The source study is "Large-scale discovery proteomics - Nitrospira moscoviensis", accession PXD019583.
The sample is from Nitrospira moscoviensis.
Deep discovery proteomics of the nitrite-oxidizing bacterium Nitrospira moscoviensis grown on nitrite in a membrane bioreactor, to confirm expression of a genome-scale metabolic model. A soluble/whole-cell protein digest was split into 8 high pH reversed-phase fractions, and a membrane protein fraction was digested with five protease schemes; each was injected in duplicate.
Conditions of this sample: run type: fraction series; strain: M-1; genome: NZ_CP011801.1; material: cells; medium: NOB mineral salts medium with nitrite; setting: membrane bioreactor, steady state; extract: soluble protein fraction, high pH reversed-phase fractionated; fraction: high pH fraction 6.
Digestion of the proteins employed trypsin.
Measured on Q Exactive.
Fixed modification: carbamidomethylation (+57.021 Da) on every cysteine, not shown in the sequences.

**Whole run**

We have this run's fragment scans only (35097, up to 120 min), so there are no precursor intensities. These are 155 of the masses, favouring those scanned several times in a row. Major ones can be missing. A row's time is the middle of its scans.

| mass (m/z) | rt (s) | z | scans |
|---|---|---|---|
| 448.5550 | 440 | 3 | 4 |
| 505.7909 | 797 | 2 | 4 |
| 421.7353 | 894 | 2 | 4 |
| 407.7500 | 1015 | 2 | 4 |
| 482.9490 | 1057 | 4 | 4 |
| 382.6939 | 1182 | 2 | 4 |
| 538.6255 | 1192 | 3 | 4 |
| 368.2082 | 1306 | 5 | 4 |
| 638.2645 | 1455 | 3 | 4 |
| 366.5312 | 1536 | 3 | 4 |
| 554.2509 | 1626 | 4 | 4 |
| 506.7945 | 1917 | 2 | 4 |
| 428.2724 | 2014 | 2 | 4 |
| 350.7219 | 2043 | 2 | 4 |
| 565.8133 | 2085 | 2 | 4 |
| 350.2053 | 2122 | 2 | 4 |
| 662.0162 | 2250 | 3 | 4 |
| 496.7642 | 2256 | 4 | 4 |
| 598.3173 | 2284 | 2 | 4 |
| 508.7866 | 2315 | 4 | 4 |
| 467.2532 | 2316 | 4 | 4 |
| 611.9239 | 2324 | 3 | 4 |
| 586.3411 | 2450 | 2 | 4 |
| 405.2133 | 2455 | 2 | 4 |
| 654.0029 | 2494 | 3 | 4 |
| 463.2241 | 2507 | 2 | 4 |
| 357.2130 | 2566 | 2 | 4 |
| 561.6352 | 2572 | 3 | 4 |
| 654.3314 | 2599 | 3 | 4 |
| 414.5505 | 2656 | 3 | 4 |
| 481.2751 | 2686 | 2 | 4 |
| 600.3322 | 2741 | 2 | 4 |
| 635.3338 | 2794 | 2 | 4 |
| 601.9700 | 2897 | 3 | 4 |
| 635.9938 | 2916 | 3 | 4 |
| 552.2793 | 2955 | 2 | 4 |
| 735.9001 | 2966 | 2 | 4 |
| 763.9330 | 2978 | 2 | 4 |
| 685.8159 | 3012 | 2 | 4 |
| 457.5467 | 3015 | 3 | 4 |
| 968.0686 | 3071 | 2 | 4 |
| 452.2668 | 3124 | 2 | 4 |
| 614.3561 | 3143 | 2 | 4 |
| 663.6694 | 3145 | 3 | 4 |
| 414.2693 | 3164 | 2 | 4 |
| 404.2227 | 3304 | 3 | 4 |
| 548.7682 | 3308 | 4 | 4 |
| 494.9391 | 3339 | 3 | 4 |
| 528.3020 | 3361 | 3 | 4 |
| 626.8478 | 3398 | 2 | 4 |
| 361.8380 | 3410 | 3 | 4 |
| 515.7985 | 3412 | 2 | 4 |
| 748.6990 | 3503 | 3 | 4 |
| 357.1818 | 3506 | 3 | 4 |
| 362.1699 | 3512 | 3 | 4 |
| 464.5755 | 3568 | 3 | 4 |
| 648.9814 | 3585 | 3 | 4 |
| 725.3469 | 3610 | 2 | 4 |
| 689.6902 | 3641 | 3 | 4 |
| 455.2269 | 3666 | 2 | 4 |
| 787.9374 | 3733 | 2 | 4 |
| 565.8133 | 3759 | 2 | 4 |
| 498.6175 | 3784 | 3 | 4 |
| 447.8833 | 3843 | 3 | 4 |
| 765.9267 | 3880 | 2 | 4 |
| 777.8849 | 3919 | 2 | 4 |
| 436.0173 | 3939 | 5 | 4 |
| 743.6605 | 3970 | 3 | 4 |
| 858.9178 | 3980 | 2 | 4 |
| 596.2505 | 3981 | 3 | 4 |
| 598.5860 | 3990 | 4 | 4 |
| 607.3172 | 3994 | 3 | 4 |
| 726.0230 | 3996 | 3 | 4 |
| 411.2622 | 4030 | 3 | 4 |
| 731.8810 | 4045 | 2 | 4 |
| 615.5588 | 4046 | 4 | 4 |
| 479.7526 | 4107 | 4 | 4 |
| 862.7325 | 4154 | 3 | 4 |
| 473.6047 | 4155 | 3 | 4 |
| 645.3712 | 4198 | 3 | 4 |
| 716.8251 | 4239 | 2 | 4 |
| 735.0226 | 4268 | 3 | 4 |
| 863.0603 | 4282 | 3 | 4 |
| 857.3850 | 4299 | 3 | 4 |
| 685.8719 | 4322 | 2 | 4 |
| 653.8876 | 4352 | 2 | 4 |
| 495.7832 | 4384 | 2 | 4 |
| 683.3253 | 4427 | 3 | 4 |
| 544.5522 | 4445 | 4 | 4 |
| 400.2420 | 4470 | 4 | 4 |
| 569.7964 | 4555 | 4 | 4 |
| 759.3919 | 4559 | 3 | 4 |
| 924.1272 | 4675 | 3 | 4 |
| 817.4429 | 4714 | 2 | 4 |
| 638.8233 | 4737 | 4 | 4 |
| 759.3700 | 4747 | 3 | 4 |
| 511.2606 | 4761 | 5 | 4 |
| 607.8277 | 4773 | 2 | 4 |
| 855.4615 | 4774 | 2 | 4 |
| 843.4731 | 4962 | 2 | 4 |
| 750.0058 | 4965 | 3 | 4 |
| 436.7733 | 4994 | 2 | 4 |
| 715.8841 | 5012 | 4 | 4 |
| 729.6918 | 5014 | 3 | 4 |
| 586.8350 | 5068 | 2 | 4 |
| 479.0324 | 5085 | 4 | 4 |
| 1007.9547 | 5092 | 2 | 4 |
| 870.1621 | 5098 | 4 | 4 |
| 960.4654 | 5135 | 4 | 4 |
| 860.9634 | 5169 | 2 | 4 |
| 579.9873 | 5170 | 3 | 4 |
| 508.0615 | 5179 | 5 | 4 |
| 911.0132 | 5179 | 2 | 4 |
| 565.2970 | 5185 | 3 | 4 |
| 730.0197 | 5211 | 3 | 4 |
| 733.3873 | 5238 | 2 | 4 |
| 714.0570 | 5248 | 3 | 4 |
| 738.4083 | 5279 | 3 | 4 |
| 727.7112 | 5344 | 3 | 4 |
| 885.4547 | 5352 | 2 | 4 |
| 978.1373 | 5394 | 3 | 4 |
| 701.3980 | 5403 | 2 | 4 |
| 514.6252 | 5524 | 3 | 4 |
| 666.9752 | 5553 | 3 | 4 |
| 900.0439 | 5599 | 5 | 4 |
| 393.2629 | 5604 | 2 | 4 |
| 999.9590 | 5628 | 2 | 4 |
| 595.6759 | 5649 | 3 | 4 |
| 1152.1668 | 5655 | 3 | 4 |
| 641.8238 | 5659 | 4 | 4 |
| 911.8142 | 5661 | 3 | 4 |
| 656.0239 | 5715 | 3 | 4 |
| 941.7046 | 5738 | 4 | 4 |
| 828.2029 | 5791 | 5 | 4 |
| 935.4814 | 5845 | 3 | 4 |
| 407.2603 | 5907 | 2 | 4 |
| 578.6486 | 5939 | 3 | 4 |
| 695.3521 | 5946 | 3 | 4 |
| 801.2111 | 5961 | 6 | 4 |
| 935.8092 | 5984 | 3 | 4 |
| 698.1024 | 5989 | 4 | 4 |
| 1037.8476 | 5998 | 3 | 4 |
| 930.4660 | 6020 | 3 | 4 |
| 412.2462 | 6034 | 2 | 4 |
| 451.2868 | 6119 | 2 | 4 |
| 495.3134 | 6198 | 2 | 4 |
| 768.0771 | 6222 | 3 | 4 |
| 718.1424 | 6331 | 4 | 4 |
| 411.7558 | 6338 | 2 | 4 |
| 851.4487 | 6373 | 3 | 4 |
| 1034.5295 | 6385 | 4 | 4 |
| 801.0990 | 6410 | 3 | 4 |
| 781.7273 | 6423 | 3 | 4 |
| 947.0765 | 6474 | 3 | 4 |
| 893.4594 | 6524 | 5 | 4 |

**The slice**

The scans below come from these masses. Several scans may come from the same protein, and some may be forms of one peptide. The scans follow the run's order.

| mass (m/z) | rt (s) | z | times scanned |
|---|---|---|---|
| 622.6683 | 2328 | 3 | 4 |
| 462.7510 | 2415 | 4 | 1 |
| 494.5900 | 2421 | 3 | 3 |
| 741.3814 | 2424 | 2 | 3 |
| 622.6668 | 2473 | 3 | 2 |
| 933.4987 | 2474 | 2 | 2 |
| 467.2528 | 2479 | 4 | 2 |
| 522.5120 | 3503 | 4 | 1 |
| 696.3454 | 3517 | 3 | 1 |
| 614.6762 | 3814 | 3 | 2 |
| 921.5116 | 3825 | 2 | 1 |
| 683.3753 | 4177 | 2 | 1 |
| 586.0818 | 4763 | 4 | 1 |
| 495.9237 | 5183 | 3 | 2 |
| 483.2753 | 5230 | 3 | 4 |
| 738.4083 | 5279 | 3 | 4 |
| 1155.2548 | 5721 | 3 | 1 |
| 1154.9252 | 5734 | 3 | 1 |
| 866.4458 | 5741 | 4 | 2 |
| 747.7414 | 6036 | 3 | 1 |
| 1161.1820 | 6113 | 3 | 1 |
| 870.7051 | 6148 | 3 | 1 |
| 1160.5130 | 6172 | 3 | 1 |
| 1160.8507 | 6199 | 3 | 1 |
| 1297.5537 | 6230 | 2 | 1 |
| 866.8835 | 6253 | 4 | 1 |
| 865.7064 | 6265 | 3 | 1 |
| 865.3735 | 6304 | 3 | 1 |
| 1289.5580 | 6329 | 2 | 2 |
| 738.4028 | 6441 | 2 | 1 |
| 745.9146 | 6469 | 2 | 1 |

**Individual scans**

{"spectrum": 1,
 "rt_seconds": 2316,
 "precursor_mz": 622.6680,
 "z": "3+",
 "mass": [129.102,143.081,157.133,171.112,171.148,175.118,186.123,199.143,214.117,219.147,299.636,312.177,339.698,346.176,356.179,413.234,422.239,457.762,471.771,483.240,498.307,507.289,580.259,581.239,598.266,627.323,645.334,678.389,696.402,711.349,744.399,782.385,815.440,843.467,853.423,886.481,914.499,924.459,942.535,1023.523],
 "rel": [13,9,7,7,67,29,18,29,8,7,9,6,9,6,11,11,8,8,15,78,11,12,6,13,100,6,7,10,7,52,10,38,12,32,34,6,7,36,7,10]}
First choice: VVGKNPTFVAAALN[Deamidated]GNHR
Conf.: very high, 98%
Protein: Cyanate hydratase (cynS, A0A0K2GAS4)
Annotation: 143.081 = AA internal, 171.112 = VA internal, 171.148 = a2, 175.118 = y1, 186.123 = GK internal, 199.143 = b2, 214.117 = AAA internal, 299.636 = y5^2, 312.177 = y2, 339.698 = b7-H2O^2, 346.176 = PTF internal, 356.179 = y6^2, 413.234 = b8-H2O^2, 422.239 = b8^2, 471.771 = b9^2, 483.240 = y4, 507.289 = b10^2, 581.239 = y5-NH3, 598.266 = y5, 627.323 = y12-H2O^2, 678.389 = b7-H2O, 696.402 = b7, 711.349 = y6, 782.385 = y7, 843.467 = b8, 853.423 = y8, 924.459 = y9, 942.535 = b9, 1023.523 = y10

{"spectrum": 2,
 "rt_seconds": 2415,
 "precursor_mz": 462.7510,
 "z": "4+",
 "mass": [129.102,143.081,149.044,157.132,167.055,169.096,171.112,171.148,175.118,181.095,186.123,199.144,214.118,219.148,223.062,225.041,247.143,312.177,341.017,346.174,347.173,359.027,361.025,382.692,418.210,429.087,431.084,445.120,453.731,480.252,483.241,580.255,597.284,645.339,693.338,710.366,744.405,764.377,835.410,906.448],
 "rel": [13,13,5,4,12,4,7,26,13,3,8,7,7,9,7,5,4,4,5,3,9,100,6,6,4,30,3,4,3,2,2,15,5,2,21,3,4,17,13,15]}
First choice: unassigned

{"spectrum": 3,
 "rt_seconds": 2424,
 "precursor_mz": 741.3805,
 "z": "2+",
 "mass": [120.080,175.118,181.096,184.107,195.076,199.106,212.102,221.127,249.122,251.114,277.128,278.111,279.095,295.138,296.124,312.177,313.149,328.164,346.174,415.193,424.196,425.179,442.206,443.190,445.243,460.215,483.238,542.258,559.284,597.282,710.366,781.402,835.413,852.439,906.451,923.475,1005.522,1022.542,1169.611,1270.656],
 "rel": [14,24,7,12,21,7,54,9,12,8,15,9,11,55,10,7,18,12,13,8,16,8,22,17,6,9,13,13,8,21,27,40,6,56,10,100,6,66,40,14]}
Compared with scan 1, this peptide measures about 384.24 Da lighter. The peaks in common include scan 1's y1, y2 and y4.
First choice: NPTFVAAALNGNHR
Conf.: very high, 99%
Protein: Cyanate hydratase (cynS, A0A0K2GAS4)
Annotation: 120.080 = imm F, 175.118 = y1, 181.096 = PT-H2O internal, 184.107 = a2, 195.076 = b2-NH3, 199.106 = PT internal, 212.102 = b2, 221.127 = TF-CO internal, 249.122 = TF internal, 295.138 = b3-H2O, 296.124 = b3-NH3, 312.177 = y2, 313.149 = b3, 328.164 = PTF-H2O internal, 346.174 = PTF internal, 442.206 = b4-H2O, 443.190 = b4-NH3, 445.243 = PTFV internal, 460.215 = b4, 483.238 = y4, 542.258 = b5-NH3, 559.284 = b5, 597.282 = y5, 710.366 = y6, 781.402 = y7, 835.413 = y8-NH3, 852.439 = y8, 906.451 = y9-NH3, 923.475 = y9, 1005.522 = y10-NH3, 1022.542 = y10, 1169.611 = y11, 1270.656 = y12

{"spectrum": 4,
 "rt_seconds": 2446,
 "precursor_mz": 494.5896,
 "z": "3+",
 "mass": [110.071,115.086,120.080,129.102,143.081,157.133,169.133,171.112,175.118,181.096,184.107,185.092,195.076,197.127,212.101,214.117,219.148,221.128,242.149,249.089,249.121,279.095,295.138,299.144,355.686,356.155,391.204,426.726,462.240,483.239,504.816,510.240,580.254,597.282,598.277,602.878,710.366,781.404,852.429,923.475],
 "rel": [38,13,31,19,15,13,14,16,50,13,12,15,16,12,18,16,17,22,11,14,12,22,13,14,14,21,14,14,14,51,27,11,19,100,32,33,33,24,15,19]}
Same neutral mass as scan 3, in a different charge state and at about the same time. The peaks in common include that scan's b2, y1, y4, y5, y6, y7 and y9.
First choice: NPTFVAAALNGNHR
Conf.: very high, 99%
Protein: Cyanate hydratase (cynS, A0A0K2GAS4)
Annotation: 110.071 = imm H, 115.086 = AA-CO internal, 120.080 = imm F, 143.081 = AA internal, 171.112 = VA internal, 175.118 = y1, 184.107 = a2, 195.076 = b2-NH3, 212.101 = b2, 214.117 = AAA internal, 221.128 = TF-CO internal, 242.149 = VAA internal, 249.121 = TF internal, 295.138 = b3-H2O, 299.144 = y5^2, 355.686 = y6^2, 391.204 = y7^2, 426.726 = y8^2, 462.240 = y9^2, 483.239 = y4, 580.254 = y5-NH3, 597.282 = y5, 710.366 = y6, 781.404 = y7, 923.475 = y9

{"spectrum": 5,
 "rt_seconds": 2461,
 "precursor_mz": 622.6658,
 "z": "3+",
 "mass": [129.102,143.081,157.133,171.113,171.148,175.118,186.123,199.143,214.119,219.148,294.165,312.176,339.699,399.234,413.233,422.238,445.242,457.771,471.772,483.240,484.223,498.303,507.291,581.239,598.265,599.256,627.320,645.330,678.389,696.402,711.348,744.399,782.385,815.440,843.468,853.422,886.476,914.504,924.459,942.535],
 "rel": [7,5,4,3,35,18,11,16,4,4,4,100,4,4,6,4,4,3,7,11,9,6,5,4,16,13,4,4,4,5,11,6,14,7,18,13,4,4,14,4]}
Same precursor as scan 1, but 2 min later. A modification may sit on another residue here, which would move the fragments between the two sites. The peaks in common include that scan's b10^2, y1, y2, y5, y6, y7, y8 and y9.
First choice: VVGKNPTFVAAALNGN[Deamidated]HR
Conf.: high, 90%
Other candidates: VVGKNPTFVAAALN[Deamidated]GNHR (very low, 5%)
The fragments leave the site open.
Protein: Cyanate hydratase (cynS, A0A0K2GAS4)
Annotation (best match): 143.081 = AA internal, 171.113 = VA internal, 171.148 = a2, 175.118 = y1, 186.123 = GK internal, 199.143 = b2, 214.119 = AAA internal, 294.165 = y2-H2O, 312.176 = y2, 339.699 = b7-H2O^2, 399.234 = VGKN internal, 413.233 = b8-H2O^2, 422.238 = b8^2, 445.242 = PTFV internal, 471.772 = b9^2, 484.223 = y4, 498.303 = b5, 507.291 = b10^2, 581.239 = y5-NH3, 598.265 = y5, 627.320 = y12-H2O^2, 678.389 = b7-H2O, 696.402 = b7, 711.348 = y6, 782.385 = y7, 843.468 = b8, 853.422 = y8, 924.459 = y9, 942.535 = b9

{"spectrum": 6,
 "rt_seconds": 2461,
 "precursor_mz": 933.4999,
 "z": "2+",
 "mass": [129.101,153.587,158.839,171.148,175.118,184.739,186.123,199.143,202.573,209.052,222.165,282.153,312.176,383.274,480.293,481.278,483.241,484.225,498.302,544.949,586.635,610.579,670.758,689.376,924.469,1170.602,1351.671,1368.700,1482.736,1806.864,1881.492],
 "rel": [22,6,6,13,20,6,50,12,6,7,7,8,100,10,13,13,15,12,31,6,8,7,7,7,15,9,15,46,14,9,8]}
The same neutral mass as scan 1, at another charge, but 2 min later. A modification may sit on another residue here, which would move the fragments between the two sites. Shared peaks include scan 1's b2, y1, y2 and y9.
First choice: VVGKNPTFVAAALNGN[Deamidated]HR
Conf.: low, 55%
Other candidates: VVGKNPTFVAAALN[Deamidated]GNHR (very low, 30%)
The fragments leave the site open.
Protein: Cyanate hydratase (cynS, A0A0K2GAS4)
Annotation (best match): 171.148 = a2, 175.118 = y1, 186.123 = GK internal, 199.143 = b2, 312.176 = y2, 480.293 = b5-H2O, 481.278 = b5-NH3, 484.225 = y4, 498.302 = b5, 924.469 = y9, 1170.602 = y11, 1351.671 = y13-NH3, 1368.700 = y13, 1482.736 = y14

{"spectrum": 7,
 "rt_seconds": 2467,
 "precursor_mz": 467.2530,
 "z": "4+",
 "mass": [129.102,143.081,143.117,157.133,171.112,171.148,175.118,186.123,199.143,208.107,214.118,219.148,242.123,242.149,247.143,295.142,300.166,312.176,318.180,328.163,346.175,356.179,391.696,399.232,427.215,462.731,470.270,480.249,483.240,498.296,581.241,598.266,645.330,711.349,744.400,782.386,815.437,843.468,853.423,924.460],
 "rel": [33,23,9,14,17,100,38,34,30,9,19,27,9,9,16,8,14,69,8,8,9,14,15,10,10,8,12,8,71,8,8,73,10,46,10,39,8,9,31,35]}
Same neutral mass as scan 1, in a different charge state, but 3 min later. Recurring here: scan 1's y2, y4, y5, y6, y6^2, y7, y8 and y9.
First choice: VVGKNPTFVAAALN[Deamidated]GNHR
Conf.: very high, 99%
Protein: Cyanate hydratase (cynS, A0A0K2GAS4)
Annotation: 143.081 = AA internal, 143.117 = VA-CO internal, 171.112 = VA internal, 171.148 = a2, 175.118 = y1, 186.123 = GK internal, 199.143 = b2, 214.118 = AAA internal, 219.148 = FV-CO internal, 242.123 = y4^2, 242.149 = VAA internal, 247.143 = FV internal, 300.166 = GKN internal, 312.176 = y2, 318.180 = FVA internal, 328.163 = PTF-H2O internal, 346.175 = PTF internal, 356.179 = y6^2, 391.696 = y7^2, 399.232 = VGKN internal, 427.215 = y8^2, 462.731 = y9^2, 483.240 = y4, 498.296 = b5, 581.241 = y5-NH3, 598.266 = y5, 711.349 = y6, 782.386 = y7, 843.468 = b8, 853.423 = y8, 924.460 = y9

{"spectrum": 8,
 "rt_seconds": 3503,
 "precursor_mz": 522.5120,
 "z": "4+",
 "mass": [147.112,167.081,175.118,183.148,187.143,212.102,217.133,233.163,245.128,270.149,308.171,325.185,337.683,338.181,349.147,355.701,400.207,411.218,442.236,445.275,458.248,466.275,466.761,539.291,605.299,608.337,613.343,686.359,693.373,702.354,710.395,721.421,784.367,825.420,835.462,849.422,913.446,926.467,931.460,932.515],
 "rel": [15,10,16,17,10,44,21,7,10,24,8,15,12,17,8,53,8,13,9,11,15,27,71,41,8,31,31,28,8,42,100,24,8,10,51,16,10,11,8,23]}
First choice: FPVRADYPNTTDPFKYR
Conf.: very high, 99%
Protein: Cyanate hydratase (cynS, A0A0K2GAS4)
Annotation: 175.118 = y1, 212.102 = PN internal, 217.133 = a2, 245.128 = b2, 338.181 = y2, 355.701 = y5^2, 442.236 = VRAD internal, 466.275 = y3, 539.291 = PVRAD internal, 613.343 = y4, 686.359 = b6, 693.373 = y5-NH3, 702.354 = PVRADY internal, 710.395 = y5, 825.420 = y6, 849.422 = b7, 913.446 = y15-NH3^2, 926.467 = y7
Likely interfering peptide: LPNIYNALK/2 at m/z 523.30, with 147.112 = y1, 325.185 = b3, 445.275 = y4, 608.337 = y5, 721.421 = y6, 835.462 = y7, 932.515 = y8

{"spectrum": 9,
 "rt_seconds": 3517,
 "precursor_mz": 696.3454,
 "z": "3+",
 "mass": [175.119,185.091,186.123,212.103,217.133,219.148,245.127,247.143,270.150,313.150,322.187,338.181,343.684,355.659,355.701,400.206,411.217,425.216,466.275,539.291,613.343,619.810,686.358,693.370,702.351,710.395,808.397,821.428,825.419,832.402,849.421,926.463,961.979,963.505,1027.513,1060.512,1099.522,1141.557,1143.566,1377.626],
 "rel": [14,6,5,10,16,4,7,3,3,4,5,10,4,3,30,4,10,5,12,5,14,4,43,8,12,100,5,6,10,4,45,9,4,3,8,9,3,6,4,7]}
Same neutral mass as scan 8, in a different charge state and at about the same time. Recurring here: that scan's y1, y2, y3, y4, y5, y5^2, y6 and y7.
First choice: FPVRADYPNTTDPFKYR
Conf.: very high, 99%
Protein: Cyanate hydratase (cynS, A0A0K2GAS4)
Annotation: 175.119 = y1, 212.103 = PN internal, 217.133 = a2, 245.127 = b2, 313.150 = PNT internal, 338.181 = y2, 343.684 = b6^2, 355.701 = y5^2, 425.216 = b7^2, 466.275 = y3, 539.291 = PVRAD internal, 613.343 = y4, 619.810 = y10^2, 686.358 = b6, 693.370 = y5-NH3, 702.351 = PVRADY internal, 710.395 = y5, 808.397 = y6-NH3, 821.428 = a7, 825.419 = y6, 832.402 = b7-NH3, 849.421 = b7, 926.463 = y7, 961.979 = y16-NH3^2, 1027.513 = y8, 1060.512 = b9, 1141.557 = y9, 1377.626 = b12

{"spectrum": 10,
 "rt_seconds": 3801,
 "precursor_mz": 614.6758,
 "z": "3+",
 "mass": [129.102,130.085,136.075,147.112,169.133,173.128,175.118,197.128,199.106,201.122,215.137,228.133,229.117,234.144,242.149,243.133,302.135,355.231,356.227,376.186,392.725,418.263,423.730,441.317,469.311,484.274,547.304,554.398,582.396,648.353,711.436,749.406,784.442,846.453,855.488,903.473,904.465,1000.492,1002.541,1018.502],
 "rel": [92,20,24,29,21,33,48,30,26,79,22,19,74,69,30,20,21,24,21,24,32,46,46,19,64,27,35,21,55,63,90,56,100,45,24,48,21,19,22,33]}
First choice: KVGALLELDGPTTEALSK
Conf.: very high, 99%
Protein: Cyanate hydratase (cynS, A0A0K2GAS4)
Annotation: 129.102 = y1-H2O, 130.085 = y1-NH3, 147.112 = y1, 199.106 = PT internal, 201.122 = y4-NH3^2, 215.137 = LE-CO internal, 228.133 = VGA internal, 229.117 = LD internal, 234.144 = y2, 242.149 = GAL internal, 243.133 = LE internal, 302.135 = TEA internal, 355.231 = GALL internal, 356.227 = b4, 418.263 = y4, 423.730 = y8^2, 441.317 = a5, 469.311 = b5, 547.304 = y5, 554.398 = a6, 582.396 = b6, 648.353 = y6, 711.436 = b7, 749.406 = y7, 846.453 = y8, 903.473 = y9, 1000.492 = y10-H2O, 1018.502 = y10

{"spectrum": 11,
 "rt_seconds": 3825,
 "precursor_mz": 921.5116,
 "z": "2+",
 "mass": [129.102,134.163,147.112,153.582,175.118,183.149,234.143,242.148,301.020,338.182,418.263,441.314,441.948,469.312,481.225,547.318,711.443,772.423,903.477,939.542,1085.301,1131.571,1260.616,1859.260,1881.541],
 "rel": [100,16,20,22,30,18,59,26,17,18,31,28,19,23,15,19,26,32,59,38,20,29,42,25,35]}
The same neutral mass as scan 10, in a different charge state and at about the same time. Recurring here: that scan's b5, b7, y1, y2, y4 and y9.
First choice: KVGALLELDGPTTEALSK
Conf.: high, 90%
Protein: Cyanate hydratase (cynS, A0A0K2GAS4)
Annotation: 129.102 = y1-H2O, 147.112 = y1, 234.143 = y2, 242.148 = GAL internal, 418.263 = y4, 441.314 = a5, 469.312 = b5, 547.318 = y5, 711.443 = b7, 903.477 = y9, 939.542 = b9, 1131.571 = y11, 1260.616 = y12

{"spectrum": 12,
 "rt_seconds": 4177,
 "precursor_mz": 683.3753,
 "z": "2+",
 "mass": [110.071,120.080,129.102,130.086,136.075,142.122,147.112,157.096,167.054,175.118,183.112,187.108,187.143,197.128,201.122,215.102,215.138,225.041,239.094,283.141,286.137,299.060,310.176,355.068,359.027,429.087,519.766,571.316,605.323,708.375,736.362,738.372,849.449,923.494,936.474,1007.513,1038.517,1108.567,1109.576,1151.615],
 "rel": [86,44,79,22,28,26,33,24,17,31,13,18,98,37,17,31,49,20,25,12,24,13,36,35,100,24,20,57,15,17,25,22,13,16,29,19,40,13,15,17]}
First choice: ITLN[Deamidated]GKWLEYK
Conf.: high, 90%
Protein: Cyanate hydratase (cynS, A0A0K2GAS4)
Annotation: 129.102 = y1-H2O, 130.086 = y1-NH3, 136.075 = imm Y, 147.112 = y1, 187.143 = a2, 197.128 = b2-H2O, 215.138 = b2, 286.137 = LN[Deamidated]G internal, 310.176 = y2, 519.766 = y8^2, 738.372 = y5, 849.449 = y6-NH3, 923.494 = y7, 1038.517 = y8, 1151.615 = y9

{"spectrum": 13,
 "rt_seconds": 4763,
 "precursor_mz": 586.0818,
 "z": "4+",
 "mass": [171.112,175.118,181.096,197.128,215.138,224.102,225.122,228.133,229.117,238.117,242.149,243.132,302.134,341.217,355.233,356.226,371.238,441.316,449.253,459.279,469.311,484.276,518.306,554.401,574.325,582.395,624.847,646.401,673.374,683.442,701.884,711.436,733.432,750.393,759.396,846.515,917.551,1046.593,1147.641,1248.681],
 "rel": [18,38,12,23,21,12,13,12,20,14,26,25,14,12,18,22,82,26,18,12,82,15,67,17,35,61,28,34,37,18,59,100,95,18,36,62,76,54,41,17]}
Against scan 11, this peptide measures about 499.29 Da heavier. The peaks in common include scan 11's b5 and b7. Shifted by that mass: that scan's y1 to 646.401 (y5 here), y2 to 733.432 (y6 here), y4 to 917.551 (y8 here), y5 to 1046.593 (y9 here).
First choice: KVGALLELDGPTTEALSKFPVR
Conf.: very high, 99%
Protein: Cyanate hydratase (cynS, A0A0K2GAS4)
Annotation: 175.118 = y1, 197.128 = PV internal, 215.138 = LE-CO internal, 225.122 = LE-H2O internal, 228.133 = VGA internal, 229.117 = LD internal, 242.149 = GAL internal, 243.132 = LE internal, 302.134 = TEA internal, 341.217 = VGAL internal, 355.233 = GALL internal, 356.226 = b4, 371.238 = y3, 441.316 = a5, 449.253 = y12^3, 459.279 = y8^2, 469.311 = b5, 518.306 = y4, 554.401 = a6, 574.325 = y10^2, 582.395 = b6, 624.847 = y11^2, 646.401 = y5, 673.374 = y12^2, 683.442 = a7, 701.884 = y13^2, 711.436 = b7, 733.432 = y6, 750.393 = y14-H2O^2, 759.396 = y14^2, 846.515 = y7, 917.551 = y8, 1046.593 = y9, 1147.641 = y10, 1248.681 = y11

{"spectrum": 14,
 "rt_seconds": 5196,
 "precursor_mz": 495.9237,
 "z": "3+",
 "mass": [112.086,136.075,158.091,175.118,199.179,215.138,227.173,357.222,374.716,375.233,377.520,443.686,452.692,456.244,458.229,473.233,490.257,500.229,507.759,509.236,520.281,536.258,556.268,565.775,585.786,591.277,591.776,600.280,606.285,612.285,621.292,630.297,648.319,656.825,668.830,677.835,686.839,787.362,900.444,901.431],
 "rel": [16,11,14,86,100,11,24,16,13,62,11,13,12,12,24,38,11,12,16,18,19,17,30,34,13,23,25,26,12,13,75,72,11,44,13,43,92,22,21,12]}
First choice: LLEIIGVYGDSLR, carrying a calcium ion in place of two protons (+37.947 Da) at an undetermined site
Conf.: high, 90%
Protein: Cyanate hydratase (cynS, A0A0K2GAS4)
Annotation: 112.086 = imm R-NH3, 136.075 = imm Y, 158.091 = y1-NH3, 175.118 = y1, 199.179 = a2, 227.173 = b2, 357.222 = y3-H2O, 375.233 = y3, 377.520 = y10^3, 443.686 = y8-H2O^2, 452.692 = y8^2, 458.229 = y12^3, 500.229 = y9-H2O^2, 509.236 = y9^2, 565.775 = y10^2, 621.292 = y11-H2O^2, 630.297 = y11^2, 677.835 = y12-H2O^2, 686.839 = y12^2

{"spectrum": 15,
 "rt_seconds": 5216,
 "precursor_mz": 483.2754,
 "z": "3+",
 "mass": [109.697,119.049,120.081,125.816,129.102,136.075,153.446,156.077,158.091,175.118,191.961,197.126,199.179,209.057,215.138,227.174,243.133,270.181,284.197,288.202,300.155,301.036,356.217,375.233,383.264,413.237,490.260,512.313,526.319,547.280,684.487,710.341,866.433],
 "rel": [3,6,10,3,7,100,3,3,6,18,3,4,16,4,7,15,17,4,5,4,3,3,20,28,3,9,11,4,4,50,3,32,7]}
Compared with scan 14, the neutral mass is about 37.94 Da lighter. Recurring here: that scan's b2, y1 and y3.
First choice: LLEIIGVYGDSLR
Conf.: very high, 99%
Protein: Cyanate hydratase (cynS, A0A0K2GAS4)
Annotation: 136.075 = imm Y, 158.091 = y1-NH3, 175.118 = y1, 199.179 = a2, 215.138 = LE-CO internal, 227.174 = b2, 243.133 = LE internal, 270.181 = IGV internal, 284.197 = IIG internal, 288.202 = y2, 356.217 = b3, 375.233 = y3, 383.264 = IIGV internal, 413.237 = EIIG internal, 490.260 = y4, 547.280 = y5, 710.341 = y6, 866.433 = y8

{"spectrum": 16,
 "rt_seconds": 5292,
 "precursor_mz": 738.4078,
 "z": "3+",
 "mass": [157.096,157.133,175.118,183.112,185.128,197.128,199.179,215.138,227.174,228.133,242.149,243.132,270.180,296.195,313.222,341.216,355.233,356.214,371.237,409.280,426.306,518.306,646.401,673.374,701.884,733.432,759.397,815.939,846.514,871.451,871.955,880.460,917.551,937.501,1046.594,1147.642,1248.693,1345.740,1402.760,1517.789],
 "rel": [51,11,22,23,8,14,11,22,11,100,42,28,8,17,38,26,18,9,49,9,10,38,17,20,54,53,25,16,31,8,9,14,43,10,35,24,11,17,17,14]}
Against scan 13, the neutral mass is about 128.10 Da lighter. Recurring here: that scan's y7, y8, y9, y10, y11, y12^2, y13^2 and y14^2. Moved by the same mass: that scan's b4 to 228.133 (b3 here), b5 to 341.216 (b4 here).
First choice: VGALLELDGPTTEALSKFPVR
Conf.: very high, 99%
Protein: Cyanate hydratase (cynS, A0A0K2GAS4)
Annotation: 157.096 = b2, 157.133 = AL-CO internal, 175.118 = y1, 185.128 = AL internal, 197.128 = PV internal, 199.179 = LL-CO internal, 215.138 = LE-CO internal, 227.174 = LL internal, 228.133 = b3, 242.149 = GAL internal, 243.132 = LE internal, 313.222 = a4, 341.216 = b4, 355.233 = GALL internal, 356.214 = LLE internal, 371.237 = y3, 518.306 = y4, 646.401 = y5, 673.374 = y12^2, 701.884 = y13^2, 733.432 = y6, 759.397 = y14^2, 815.939 = y15^2, 846.514 = y7, 871.451 = y16-H2O^2, 871.955 = y16-NH3^2, 880.460 = y16^2, 917.551 = y8, 1046.594 = y9, 1147.642 = y10, 1248.693 = y11, 1345.740 = y12, 1402.760 = y13, 1517.789 = y14

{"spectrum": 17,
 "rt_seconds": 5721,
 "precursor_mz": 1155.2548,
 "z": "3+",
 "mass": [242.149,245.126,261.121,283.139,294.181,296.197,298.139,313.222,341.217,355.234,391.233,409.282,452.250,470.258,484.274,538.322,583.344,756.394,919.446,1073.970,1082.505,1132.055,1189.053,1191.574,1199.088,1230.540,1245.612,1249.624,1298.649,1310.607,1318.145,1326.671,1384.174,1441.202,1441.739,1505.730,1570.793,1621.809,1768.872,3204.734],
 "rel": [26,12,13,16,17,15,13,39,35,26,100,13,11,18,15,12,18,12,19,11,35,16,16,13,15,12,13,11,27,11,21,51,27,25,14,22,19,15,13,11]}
First choice: unknown

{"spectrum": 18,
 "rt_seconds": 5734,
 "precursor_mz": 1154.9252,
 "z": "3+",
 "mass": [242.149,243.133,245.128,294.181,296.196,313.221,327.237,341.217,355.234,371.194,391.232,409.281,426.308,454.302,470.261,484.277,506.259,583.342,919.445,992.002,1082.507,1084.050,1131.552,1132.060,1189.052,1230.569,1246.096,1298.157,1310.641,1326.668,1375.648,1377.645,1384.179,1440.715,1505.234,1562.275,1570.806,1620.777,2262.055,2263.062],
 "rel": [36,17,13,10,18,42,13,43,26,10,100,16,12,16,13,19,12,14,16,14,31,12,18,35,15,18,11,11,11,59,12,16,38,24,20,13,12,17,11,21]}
Against scan 16, the neutral mass is about 1249.55 Da heavier. Shared peaks include scan 16's b4. Moved by the same mass, divided by the ion's charge: scan 16's y3 to 1620.777 (y14 here), y12^2 to 1298.157 (y23^2 here), y13^2 to 1326.668 (y24^2 here), y14^2 to 1384.179 (y25^2 here), y15^2 to 1440.715 (y26^2 here).
First choice: VGALLELDGPTTEALSKFPVRADYPNTTDPFK
Conf.: high, 90%
Protein: Cyanate hydratase (cynS, A0A0K2GAS4)
Annotation: 242.149 = GAL internal, 243.133 = LE internal, 245.128 = FP internal, 294.181 = y2, 313.221 = a4, 341.217 = b4, 355.234 = GALL internal, 391.232 = y3, 426.308 = a5, 454.302 = b5, 506.259 = y4, 583.342 = b6, 919.445 = y8, 992.002 = y17^2, 1082.507 = y9, 1084.050 = y19^2, 1298.157 = y23^2, 1326.668 = y24^2, 1375.648 = y25-NH3^2, 1384.179 = y25^2, 1440.715 = y26^2, 1505.234 = y27^2, 1620.777 = y14

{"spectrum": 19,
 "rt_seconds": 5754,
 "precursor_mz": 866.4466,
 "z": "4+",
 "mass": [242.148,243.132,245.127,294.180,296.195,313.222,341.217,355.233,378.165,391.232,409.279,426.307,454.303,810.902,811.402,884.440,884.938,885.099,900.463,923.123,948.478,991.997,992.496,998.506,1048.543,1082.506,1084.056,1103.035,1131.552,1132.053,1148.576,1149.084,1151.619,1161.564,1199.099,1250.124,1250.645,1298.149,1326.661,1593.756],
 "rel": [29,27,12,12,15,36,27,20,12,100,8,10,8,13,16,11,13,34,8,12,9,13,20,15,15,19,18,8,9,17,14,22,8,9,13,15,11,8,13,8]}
The same neutral mass as scan 18, at another charge and at about the same time. Shared peaks include scan 18's b5, y2, y3, y9, y17^2, y19^2, y23^2 and y24^2.
First choice: VGALLELDGPTTEALSKFPVRADYPNTTDPFK
Conf.: very high, 99%
Protein: Cyanate hydratase (cynS, A0A0K2GAS4)
Annotation: 242.148 = GAL internal, 243.132 = LE internal, 245.127 = FP internal, 294.180 = y2, 313.222 = a4, 341.217 = b4, 355.233 = GALL internal, 391.232 = y3, 426.307 = a5, 454.303 = b5, 810.902 = y14^2, 811.402 = y14^2+i, 884.440 = y15^2, 884.938 = y15^2+i, 923.123 = y25^3, 948.478 = y16^2, 991.997 = y17^2, 992.496 = y17^2+i, 1048.543 = y18^2, 1082.506 = y9, 1084.056 = y19^2, 1148.576 = y20^2, 1149.084 = y20^2+i, 1199.099 = y21^2, 1298.149 = y23^2, 1326.661 = y24^2

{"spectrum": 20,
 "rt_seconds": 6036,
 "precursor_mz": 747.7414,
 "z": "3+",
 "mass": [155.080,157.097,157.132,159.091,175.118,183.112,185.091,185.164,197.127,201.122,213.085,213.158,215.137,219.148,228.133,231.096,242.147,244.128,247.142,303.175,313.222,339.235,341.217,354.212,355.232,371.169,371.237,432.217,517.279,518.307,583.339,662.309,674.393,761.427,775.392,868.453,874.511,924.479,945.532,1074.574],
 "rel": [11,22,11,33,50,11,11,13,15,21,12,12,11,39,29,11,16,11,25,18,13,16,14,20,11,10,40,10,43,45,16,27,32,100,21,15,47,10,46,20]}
Against scan 16, this peptide measures about 28.00 Da heavier. The peaks in common include that scan's b2, b3, b4, y1, y3 and y4. Moved by the same mass: scan 16's y5 to 674.393, y6 to 761.427, y7 to 874.511.
First choice: VGALLELDGPTTEALSK[Formyl]FPVR
Conf.: high, 90%
Protein: Cyanate hydratase (cynS, A0A0K2GAS4)
Annotation: 155.080 = GP internal, 157.097 = b2, 175.118 = y1, 183.112 = LS-H2O internal, 197.127 = PV internal, 201.122 = LS internal, 213.085 = TE-H2O internal, 228.133 = b3, 231.096 = TE internal, 242.147 = GAL internal, 244.128 = SK[Formyl] internal, 313.222 = a4, 341.217 = b4, 354.212 = y3-NH3, 355.232 = GALL internal, 371.237 = y3, 518.307 = y4, 583.339 = b6, 674.393 = y5, 761.427 = y6, 874.511 = y7

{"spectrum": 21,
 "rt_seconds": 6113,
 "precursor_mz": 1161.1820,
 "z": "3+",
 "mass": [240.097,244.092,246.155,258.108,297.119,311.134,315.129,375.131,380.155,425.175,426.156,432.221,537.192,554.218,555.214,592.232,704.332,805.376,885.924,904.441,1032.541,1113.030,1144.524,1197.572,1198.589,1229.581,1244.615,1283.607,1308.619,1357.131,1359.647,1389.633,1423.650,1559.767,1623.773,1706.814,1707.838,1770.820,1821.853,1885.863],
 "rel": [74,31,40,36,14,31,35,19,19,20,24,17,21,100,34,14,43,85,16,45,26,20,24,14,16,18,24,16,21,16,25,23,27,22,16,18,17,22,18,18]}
First choice: EQANEMFGDGIMSAIDFSLDM[Oxidation]EKVTGSQGEAR via the M+2 peak
Conf.: high, 90%
Protein: Cyanate hydratase (cynS, A0A0K2GAS4)
Annotation: 240.097 = b2-H2O, 244.092 = NE internal, 246.155 = y2, 258.108 = b2, 297.119 = ANE-H2O internal, 311.134 = b3-H2O, 315.129 = ANE internal, 375.131 = NEM internal, 425.175 = b4-H2O, 426.156 = b4-NH3, 432.221 = y4, 554.218 = b5-H2O, 555.214 = b5-NH3, 704.332 = y7, 805.376 = y8, 885.924 = y16^2, 904.441 = y9, 1032.541 = y10, 1144.524 = y21^2, 1229.581 = y23^2, 1244.615 = y12-CH4SO, 1308.619 = y12, 1359.647 = y13-CH4SO, 1423.650 = y13, 1559.767 = y15-CH4SO, 1623.773 = y15, 1770.820 = y16, 1821.853 = y17-CH4SO, 1885.863 = y17

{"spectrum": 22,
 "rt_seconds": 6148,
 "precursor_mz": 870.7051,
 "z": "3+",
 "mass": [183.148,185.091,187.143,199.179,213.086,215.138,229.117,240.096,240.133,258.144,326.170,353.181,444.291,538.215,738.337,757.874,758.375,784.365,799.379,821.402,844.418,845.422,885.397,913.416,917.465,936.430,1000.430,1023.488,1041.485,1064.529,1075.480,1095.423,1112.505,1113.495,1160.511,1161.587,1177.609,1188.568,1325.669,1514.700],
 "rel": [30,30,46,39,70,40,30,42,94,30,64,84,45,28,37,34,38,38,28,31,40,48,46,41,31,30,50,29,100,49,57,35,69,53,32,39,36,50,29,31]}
First choice: EQANEM[Oxidation]FGDGIMSAIDFSLDM[Oxidation]EK
Conf.: low, 50%
Other candidates: EQANEMFGDGIM[Oxidation]SAIDFSLDM[Oxidation]EK (low, 40%)
The fragments leave the site open.
Protein: Cyanate hydratase (cynS, A0A0K2GAS4)
Annotation (best match): 240.096 = b2-H2O, 258.144 = y2-H2O, 538.215 = y4, 738.337 = y6, 821.402 = y7-CH4SO, 885.397 = y7, 936.430 = y8-CH4SO, 1000.430 = y8, 1075.480 = y19-H2O^2, 1095.423 = b10, 1113.495 = y9

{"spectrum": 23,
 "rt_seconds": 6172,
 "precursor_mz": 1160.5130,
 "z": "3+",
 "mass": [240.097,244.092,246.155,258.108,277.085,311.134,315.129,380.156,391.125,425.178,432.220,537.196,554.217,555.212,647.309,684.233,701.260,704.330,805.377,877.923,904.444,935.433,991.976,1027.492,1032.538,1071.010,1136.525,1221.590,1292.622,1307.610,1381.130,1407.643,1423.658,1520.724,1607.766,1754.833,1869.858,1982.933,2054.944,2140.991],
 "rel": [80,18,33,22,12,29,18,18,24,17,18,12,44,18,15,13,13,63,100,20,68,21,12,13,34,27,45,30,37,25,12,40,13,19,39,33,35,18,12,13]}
First choice: EQANEM[Oxidation]FGDGIMSAIDFSLDMEKVTGSQGEAR
Conf.: very high, 99%
Protein: Cyanate hydratase (cynS, A0A0K2GAS4)
Annotation: 240.097 = b2-H2O, 244.092 = NE internal, 246.155 = y2, 258.108 = b2, 277.085 = EM[Oxidation] internal, 311.134 = b3-H2O, 315.129 = ANE internal, 391.125 = NEM[Oxidation] internal, 425.178 = b4-H2O, 432.220 = y4, 554.217 = b5-H2O, 647.309 = y6, 701.260 = b6-H2O, 704.330 = y7, 805.377 = y8, 877.923 = y16^2, 904.444 = y9, 935.433 = y17^2, 991.976 = y18^2, 1027.492 = y19^2, 1032.538 = y10, 1071.010 = y20^2, 1136.525 = y21^2, 1221.590 = y23^2, 1292.622 = y12, 1307.610 = y25^2, 1381.130 = y26^2, 1407.643 = y13, 1520.724 = y14, 1607.766 = y15, 1754.833 = y16, 1869.858 = y17, 1982.933 = y18, 2140.991 = y20

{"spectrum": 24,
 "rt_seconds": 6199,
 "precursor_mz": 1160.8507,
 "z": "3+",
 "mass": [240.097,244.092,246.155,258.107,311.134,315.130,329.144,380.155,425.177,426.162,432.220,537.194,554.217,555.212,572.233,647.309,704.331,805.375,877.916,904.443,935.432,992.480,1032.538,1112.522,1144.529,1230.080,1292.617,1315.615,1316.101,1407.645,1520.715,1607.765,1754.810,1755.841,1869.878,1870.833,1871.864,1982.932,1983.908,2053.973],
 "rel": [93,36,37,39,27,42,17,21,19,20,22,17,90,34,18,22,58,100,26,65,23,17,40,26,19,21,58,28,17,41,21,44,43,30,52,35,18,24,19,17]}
First choice: EQANEMFGDGIM[Oxidation]SAIDFSLDMEKVTGSQGEAR via the M+1 peak
Conf.: very high, 98%
Protein: Cyanate hydratase (cynS, A0A0K2GAS4)
Annotation: 240.097 = b2-H2O, 244.092 = NE internal, 246.155 = y2, 258.107 = b2, 311.134 = b3-H2O, 315.130 = ANE internal, 329.144 = b3, 425.177 = b4-H2O, 426.162 = b4-NH3, 432.220 = y4, 554.217 = b5-H2O, 572.233 = b5, 647.309 = y6, 704.331 = y7, 805.375 = y8, 877.916 = y16^2, 904.443 = y9, 935.432 = y17^2, 1032.538 = y10, 1112.522 = y21-CH4SO^2, 1144.529 = y21^2, 1292.617 = y12, 1315.615 = y25^2, 1407.645 = y13, 1520.715 = y14, 1607.765 = y15, 1754.810 = y16, 1869.878 = y17, 1982.932 = y18, 2053.973 = y19

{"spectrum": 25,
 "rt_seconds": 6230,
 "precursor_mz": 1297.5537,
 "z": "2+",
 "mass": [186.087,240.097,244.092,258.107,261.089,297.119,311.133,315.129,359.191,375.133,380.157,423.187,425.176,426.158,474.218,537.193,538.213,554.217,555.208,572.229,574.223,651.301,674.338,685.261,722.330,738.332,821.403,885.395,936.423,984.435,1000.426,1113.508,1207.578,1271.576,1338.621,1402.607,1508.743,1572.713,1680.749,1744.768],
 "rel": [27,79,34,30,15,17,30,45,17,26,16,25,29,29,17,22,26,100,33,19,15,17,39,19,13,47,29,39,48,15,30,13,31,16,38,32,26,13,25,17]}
First choice: EQANEMFGDGIMSAIDFSLDM[Oxidation]EK
Conf.: very high, 99%
Protein: Cyanate hydratase (cynS, A0A0K2GAS4)
Annotation: 186.087 = AN internal, 240.097 = b2-H2O, 244.092 = NE internal, 258.107 = b2, 261.089 = EM internal, 297.119 = ANE-H2O internal, 311.133 = b3-H2O, 315.129 = ANE internal, 359.191 = y3-CH4SO, 375.133 = NEM internal, 423.187 = y3, 425.176 = b4-H2O, 426.158 = b4-NH3, 474.218 = y4-CH4SO, 538.213 = y4, 554.217 = b5-H2O, 555.208 = b5-NH3, 572.229 = b5, 651.301 = y5, 685.261 = b6-H2O, 738.332 = y6, 821.403 = y7-CH4SO, 885.395 = y7, 936.423 = y8-CH4SO, 1000.426 = y8, 1113.508 = y9, 1207.578 = y11-CH4SO, 1271.576 = y11, 1338.621 = y12-CH4SO, 1402.607 = y12, 1572.713 = y14, 1744.768 = y16

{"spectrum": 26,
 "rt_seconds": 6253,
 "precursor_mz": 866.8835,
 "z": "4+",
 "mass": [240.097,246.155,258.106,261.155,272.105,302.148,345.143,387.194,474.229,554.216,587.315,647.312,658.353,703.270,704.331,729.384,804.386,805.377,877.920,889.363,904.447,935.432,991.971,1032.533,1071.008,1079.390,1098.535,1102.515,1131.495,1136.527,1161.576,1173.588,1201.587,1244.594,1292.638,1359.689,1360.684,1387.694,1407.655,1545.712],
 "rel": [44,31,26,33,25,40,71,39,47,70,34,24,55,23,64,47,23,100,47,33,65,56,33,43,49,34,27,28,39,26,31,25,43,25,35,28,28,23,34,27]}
First choice: EQANEMFGDGIMSAIDFSLDMEKVTGSQGEAR via the M+1 peak
Conf.: high, 95%
Protein: Cyanate hydratase (cynS, A0A0K2GAS4)
Annotation: 240.097 = b2-H2O, 246.155 = y2, 258.106 = b2, 554.216 = b5-H2O, 647.312 = y6, 703.270 = b6, 704.331 = y7, 804.386 = y15^2, 805.377 = y8, 877.920 = y16^2, 904.447 = y9, 935.432 = y17^2, 991.971 = y18^2, 1032.533 = y10, 1071.008 = y20^2, 1136.527 = y21^2, 1161.576 = y11, 1292.638 = y12, 1407.655 = y13

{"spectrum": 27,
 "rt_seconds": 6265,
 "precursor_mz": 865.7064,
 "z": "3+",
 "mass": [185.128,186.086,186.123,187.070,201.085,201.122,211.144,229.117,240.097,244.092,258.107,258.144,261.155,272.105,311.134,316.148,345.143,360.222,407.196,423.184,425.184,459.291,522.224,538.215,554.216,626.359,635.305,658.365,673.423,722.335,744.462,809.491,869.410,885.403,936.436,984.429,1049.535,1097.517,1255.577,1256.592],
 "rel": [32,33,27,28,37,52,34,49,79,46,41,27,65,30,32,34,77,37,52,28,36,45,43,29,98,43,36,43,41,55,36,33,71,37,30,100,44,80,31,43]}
First choice: EQANEMFGDGIM[Oxidation]SAIDFSLDMEK via the M+1 peak
Conf.: moderate, 65%
Other candidates: EQANEM[Oxidation]FGDGIMSAIDFSLDMEK via the M+1 peak (very low, 25%)
The fragments leave the site open.
Protein: Cyanate hydratase (cynS, A0A0K2GAS4)
Annotation (best match): 185.128 = AI internal, 186.086 = AN internal, 201.122 = SL internal, 229.117 = ID internal, 240.097 = b2-H2O, 244.092 = NE internal, 258.107 = b2, 258.144 = y2-H2O, 311.134 = b3-H2O, 316.148 = SLD internal, 407.196 = y3, 425.184 = b4-H2O, 522.224 = y4, 554.216 = b5-H2O, 635.305 = y5, 722.335 = y6, 869.410 = y7, 984.429 = y8, 1097.517 = y9, 1255.577 = y11

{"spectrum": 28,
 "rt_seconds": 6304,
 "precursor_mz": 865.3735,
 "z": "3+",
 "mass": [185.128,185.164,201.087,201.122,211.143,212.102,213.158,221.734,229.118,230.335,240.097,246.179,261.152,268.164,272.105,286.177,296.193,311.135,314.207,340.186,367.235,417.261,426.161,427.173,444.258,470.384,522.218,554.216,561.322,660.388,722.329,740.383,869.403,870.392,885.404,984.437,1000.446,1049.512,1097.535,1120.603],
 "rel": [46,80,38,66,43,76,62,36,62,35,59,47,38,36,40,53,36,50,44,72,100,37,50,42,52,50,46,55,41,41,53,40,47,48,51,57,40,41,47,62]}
First choice: EQANEMFGDGIM[Oxidation]SAIDFSLDMEK
Conf.: low, 40%
Other candidates: EQANEM[Oxidation]FGDGIMSAIDFSLDMEK (very low, 20%)
The fragments leave the site open.
Protein: Cyanate hydratase (cynS, A0A0K2GAS4), if the peptide is right
Annotation (best match): 240.097 = b2-H2O, 311.135 = b3-H2O, 426.161 = b4-NH3, 522.218 = y4, 554.216 = b5-H2O, 722.329 = y6, 869.403 = y7, 984.437 = y8, 1097.535 = y9

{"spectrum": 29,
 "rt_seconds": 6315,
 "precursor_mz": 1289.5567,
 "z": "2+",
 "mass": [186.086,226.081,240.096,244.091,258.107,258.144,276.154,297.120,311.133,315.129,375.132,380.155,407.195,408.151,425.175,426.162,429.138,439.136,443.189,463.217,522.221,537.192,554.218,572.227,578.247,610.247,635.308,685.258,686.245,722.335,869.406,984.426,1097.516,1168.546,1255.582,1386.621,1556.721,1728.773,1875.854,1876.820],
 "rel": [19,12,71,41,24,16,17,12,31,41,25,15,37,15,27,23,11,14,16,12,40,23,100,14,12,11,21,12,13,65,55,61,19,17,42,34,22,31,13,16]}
Relative to scan 25, this peptide measures about 15.99 Da lighter. Shared peaks include that scan's b2 and b5. Moved by the same mass: scan 25's y3 to 407.195, y4 to 522.221, y5 to 635.308, y6 to 722.335, y7 to 869.406.
First choice: EQANEMFGDGIMSAIDFSLDMEK
Conf.: very high, 99%
Protein: Cyanate hydratase (cynS, A0A0K2GAS4)
Annotation: 186.086 = AN internal, 226.081 = NE-H2O internal, 240.096 = b2-H2O, 244.091 = NE internal, 258.107 = b2, 258.144 = y2-H2O, 276.154 = y2, 297.120 = ANE-H2O internal, 311.133 = b3-H2O, 315.129 = ANE internal, 375.132 = NEM internal, 407.195 = y3, 425.175 = b4-H2O, 426.162 = b4-NH3, 443.189 = b4, 463.217 = IDFS internal, 522.221 = y4, 554.218 = b5-H2O, 572.227 = b5, 635.308 = y5, 685.258 = b6-H2O, 686.245 = b6-NH3, 722.335 = y6, 869.406 = y7, 984.426 = y8, 1097.516 = y9, 1168.546 = y10, 1255.582 = y11, 1386.621 = y12, 1556.721 = y14, 1728.773 = y16, 1875.854 = y17

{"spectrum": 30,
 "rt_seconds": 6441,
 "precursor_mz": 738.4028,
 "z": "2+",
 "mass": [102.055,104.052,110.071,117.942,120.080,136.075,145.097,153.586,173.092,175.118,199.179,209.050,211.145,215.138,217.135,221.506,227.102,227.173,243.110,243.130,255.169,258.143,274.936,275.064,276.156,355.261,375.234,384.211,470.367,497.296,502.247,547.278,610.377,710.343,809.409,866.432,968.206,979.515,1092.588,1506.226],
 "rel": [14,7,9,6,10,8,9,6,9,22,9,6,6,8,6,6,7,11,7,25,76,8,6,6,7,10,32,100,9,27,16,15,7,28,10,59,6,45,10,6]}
Against scan 15, this peptide measures about 27.99 Da heavier. Shared peaks include scan 15's y1, y3, y5, y6 and y8. Shifted by that mass: that scan's b3 to 384.211.
First choice: [Formyl]-LLEIIGVYGDSLR
Conf.: high, 85%
Protein: Cyanate hydratase (cynS, A0A0K2GAS4)
Annotation: 102.055 = imm E, 136.075 = imm Y, 175.118 = y1, 215.138 = LE-CO internal, 227.173 = a2, 243.130 = LE internal, 255.169 = b2, 375.234 = y3, 384.211 = b3, 497.296 = b4, 547.278 = y5, 610.377 = b5, 710.343 = y6, 809.409 = y7, 866.432 = y8, 979.515 = y9, 1092.588 = y10

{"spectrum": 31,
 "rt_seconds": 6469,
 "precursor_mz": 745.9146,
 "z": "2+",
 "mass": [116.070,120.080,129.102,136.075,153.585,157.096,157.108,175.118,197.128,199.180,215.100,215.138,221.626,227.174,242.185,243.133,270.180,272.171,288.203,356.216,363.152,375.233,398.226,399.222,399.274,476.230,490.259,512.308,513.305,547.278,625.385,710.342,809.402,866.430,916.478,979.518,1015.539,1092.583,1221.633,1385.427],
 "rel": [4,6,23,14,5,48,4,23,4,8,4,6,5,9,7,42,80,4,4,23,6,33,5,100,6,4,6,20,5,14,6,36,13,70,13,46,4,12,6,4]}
Compared with scan 15, this peptide measures about 43.01 Da heavier. The peaks in common include scan 15's y1, y2, y3, y4, y5, y6 and y8. Shifted by that mass: that scan's b2 to 270.180, b3 to 399.222.
First choice: [Carbamyl]-LLEIIGVYGDSLR
Conf.: high, 90%
Protein: Cyanate hydratase (cynS, A0A0K2GAS4)
Annotation: 129.102 = a1, 136.075 = imm Y, 157.096 = b1, 157.108 = y1-H2O, 175.118 = y1, 199.180 = II-CO internal, 215.138 = LE-CO internal, 227.174 = II internal, 242.185 = a2, 243.133 = LE internal, 270.180 = b2, 288.203 = y2, 356.216 = LEI internal, 375.233 = y3, 399.222 = b3, 490.259 = y4, 512.308 = b4, 547.278 = y5, 625.385 = b5, 710.342 = y6, 809.402 = y7, 866.430 = y8, 979.518 = y9, 1092.583 = y10, 1221.633 = y11

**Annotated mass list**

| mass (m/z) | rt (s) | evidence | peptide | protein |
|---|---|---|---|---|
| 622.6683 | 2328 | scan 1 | VVGKNPTFVAAALN[Deamidated]GNHR | cynS |
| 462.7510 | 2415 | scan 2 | not assigned | - |
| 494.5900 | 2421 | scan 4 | NPTFVAAALNGNHR | cynS |
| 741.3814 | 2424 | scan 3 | NPTFVAAALNGNHR | cynS |
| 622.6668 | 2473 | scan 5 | VVGKNPTFVAAALNGN[Deamidated]HR (site uncertain) | cynS |
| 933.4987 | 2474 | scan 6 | VVGKNPTFVAAALNGN[Deamidated]HR (site uncertain) | cynS |
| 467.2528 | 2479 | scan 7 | VVGKNPTFVAAALN[Deamidated]GNHR | cynS |
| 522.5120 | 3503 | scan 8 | FPVRADYPNTTDPFKYR | cynS |
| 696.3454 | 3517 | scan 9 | FPVRADYPNTTDPFKYR | cynS |
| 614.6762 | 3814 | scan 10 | KVGALLELDGPTTEALSK | cynS |
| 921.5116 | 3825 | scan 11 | KVGALLELDGPTTEALSK | cynS |
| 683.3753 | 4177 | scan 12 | ITLN[Deamidated]GKWLEYK | cynS |
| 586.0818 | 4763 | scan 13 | KVGALLELDGPTTEALSKFPVR | cynS |
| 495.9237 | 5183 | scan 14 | LLEIIGVYGDSLR and a calcium ion in place of two protons (+37.947 Da), position not fixed by the fragments | cynS |
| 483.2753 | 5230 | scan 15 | LLEIIGVYGDSLR | cynS |
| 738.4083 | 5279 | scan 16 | VGALLELDGPTTEALSKFPVR | cynS |
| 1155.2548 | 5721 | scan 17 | not assigned | - |
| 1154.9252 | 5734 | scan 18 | VGALLELDGPTTEALSKFPVRADYPNTTDPFK | cynS |
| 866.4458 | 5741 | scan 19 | VGALLELDGPTTEALSKFPVRADYPNTTDPFK | cynS |
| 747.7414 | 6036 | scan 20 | VGALLELDGPTTEALSK[Formyl]FPVR | cynS |
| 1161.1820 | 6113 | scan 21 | EQANEMFGDGIMSAIDFSLDM[Oxidation]EKVTGSQGEAR via the M+2 peak | cynS |
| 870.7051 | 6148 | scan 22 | EQANEM[Oxidation]FGDGIMSAIDFSLDM[Oxidation]EK (site uncertain) | cynS |
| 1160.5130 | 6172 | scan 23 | EQANEM[Oxidation]FGDGIMSAIDFSLDMEKVTGSQGEAR | cynS |
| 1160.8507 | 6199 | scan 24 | EQANEMFGDGIM[Oxidation]SAIDFSLDMEKVTGSQGEAR via the M+1 peak | cynS |
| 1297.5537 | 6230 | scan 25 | EQANEMFGDGIMSAIDFSLDM[Oxidation]EK | cynS |
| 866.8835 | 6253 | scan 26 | EQANEMFGDGIMSAIDFSLDMEKVTGSQGEAR via the M+1 peak | cynS |
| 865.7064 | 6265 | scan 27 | EQANEMFGDGIM[Oxidation]SAIDFSLDMEK via the M+1 peak (site uncertain) | cynS |
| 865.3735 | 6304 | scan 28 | EQANEMFGDGIM[Oxidation]SAIDFSLDMEK (only a guess) | cynS, if the peptide is right |
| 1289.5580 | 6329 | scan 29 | EQANEMFGDGIMSAIDFSLDMEK | cynS |
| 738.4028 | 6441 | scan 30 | [Formyl]-LLEIIGVYGDSLR | cynS |
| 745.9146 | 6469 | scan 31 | [Carbamyl]-LLEIIGVYGDSLR | cynS |

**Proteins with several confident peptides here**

- Scans 1, 3, 4, 5, 6, 7, 8, 9, 10, 11, 12, 13, 14, 15, 16, 18, 19, 20, 21, 22, 23, 24, 25, 26, 27, 29, 30 and 31: 11 peptides of Cyanate hydratase (cynS, A0A0K2GAS4). These scans cover residues 27-44, 52-131 and 134-144 of its 146 residues. Scan 28 may belong here too.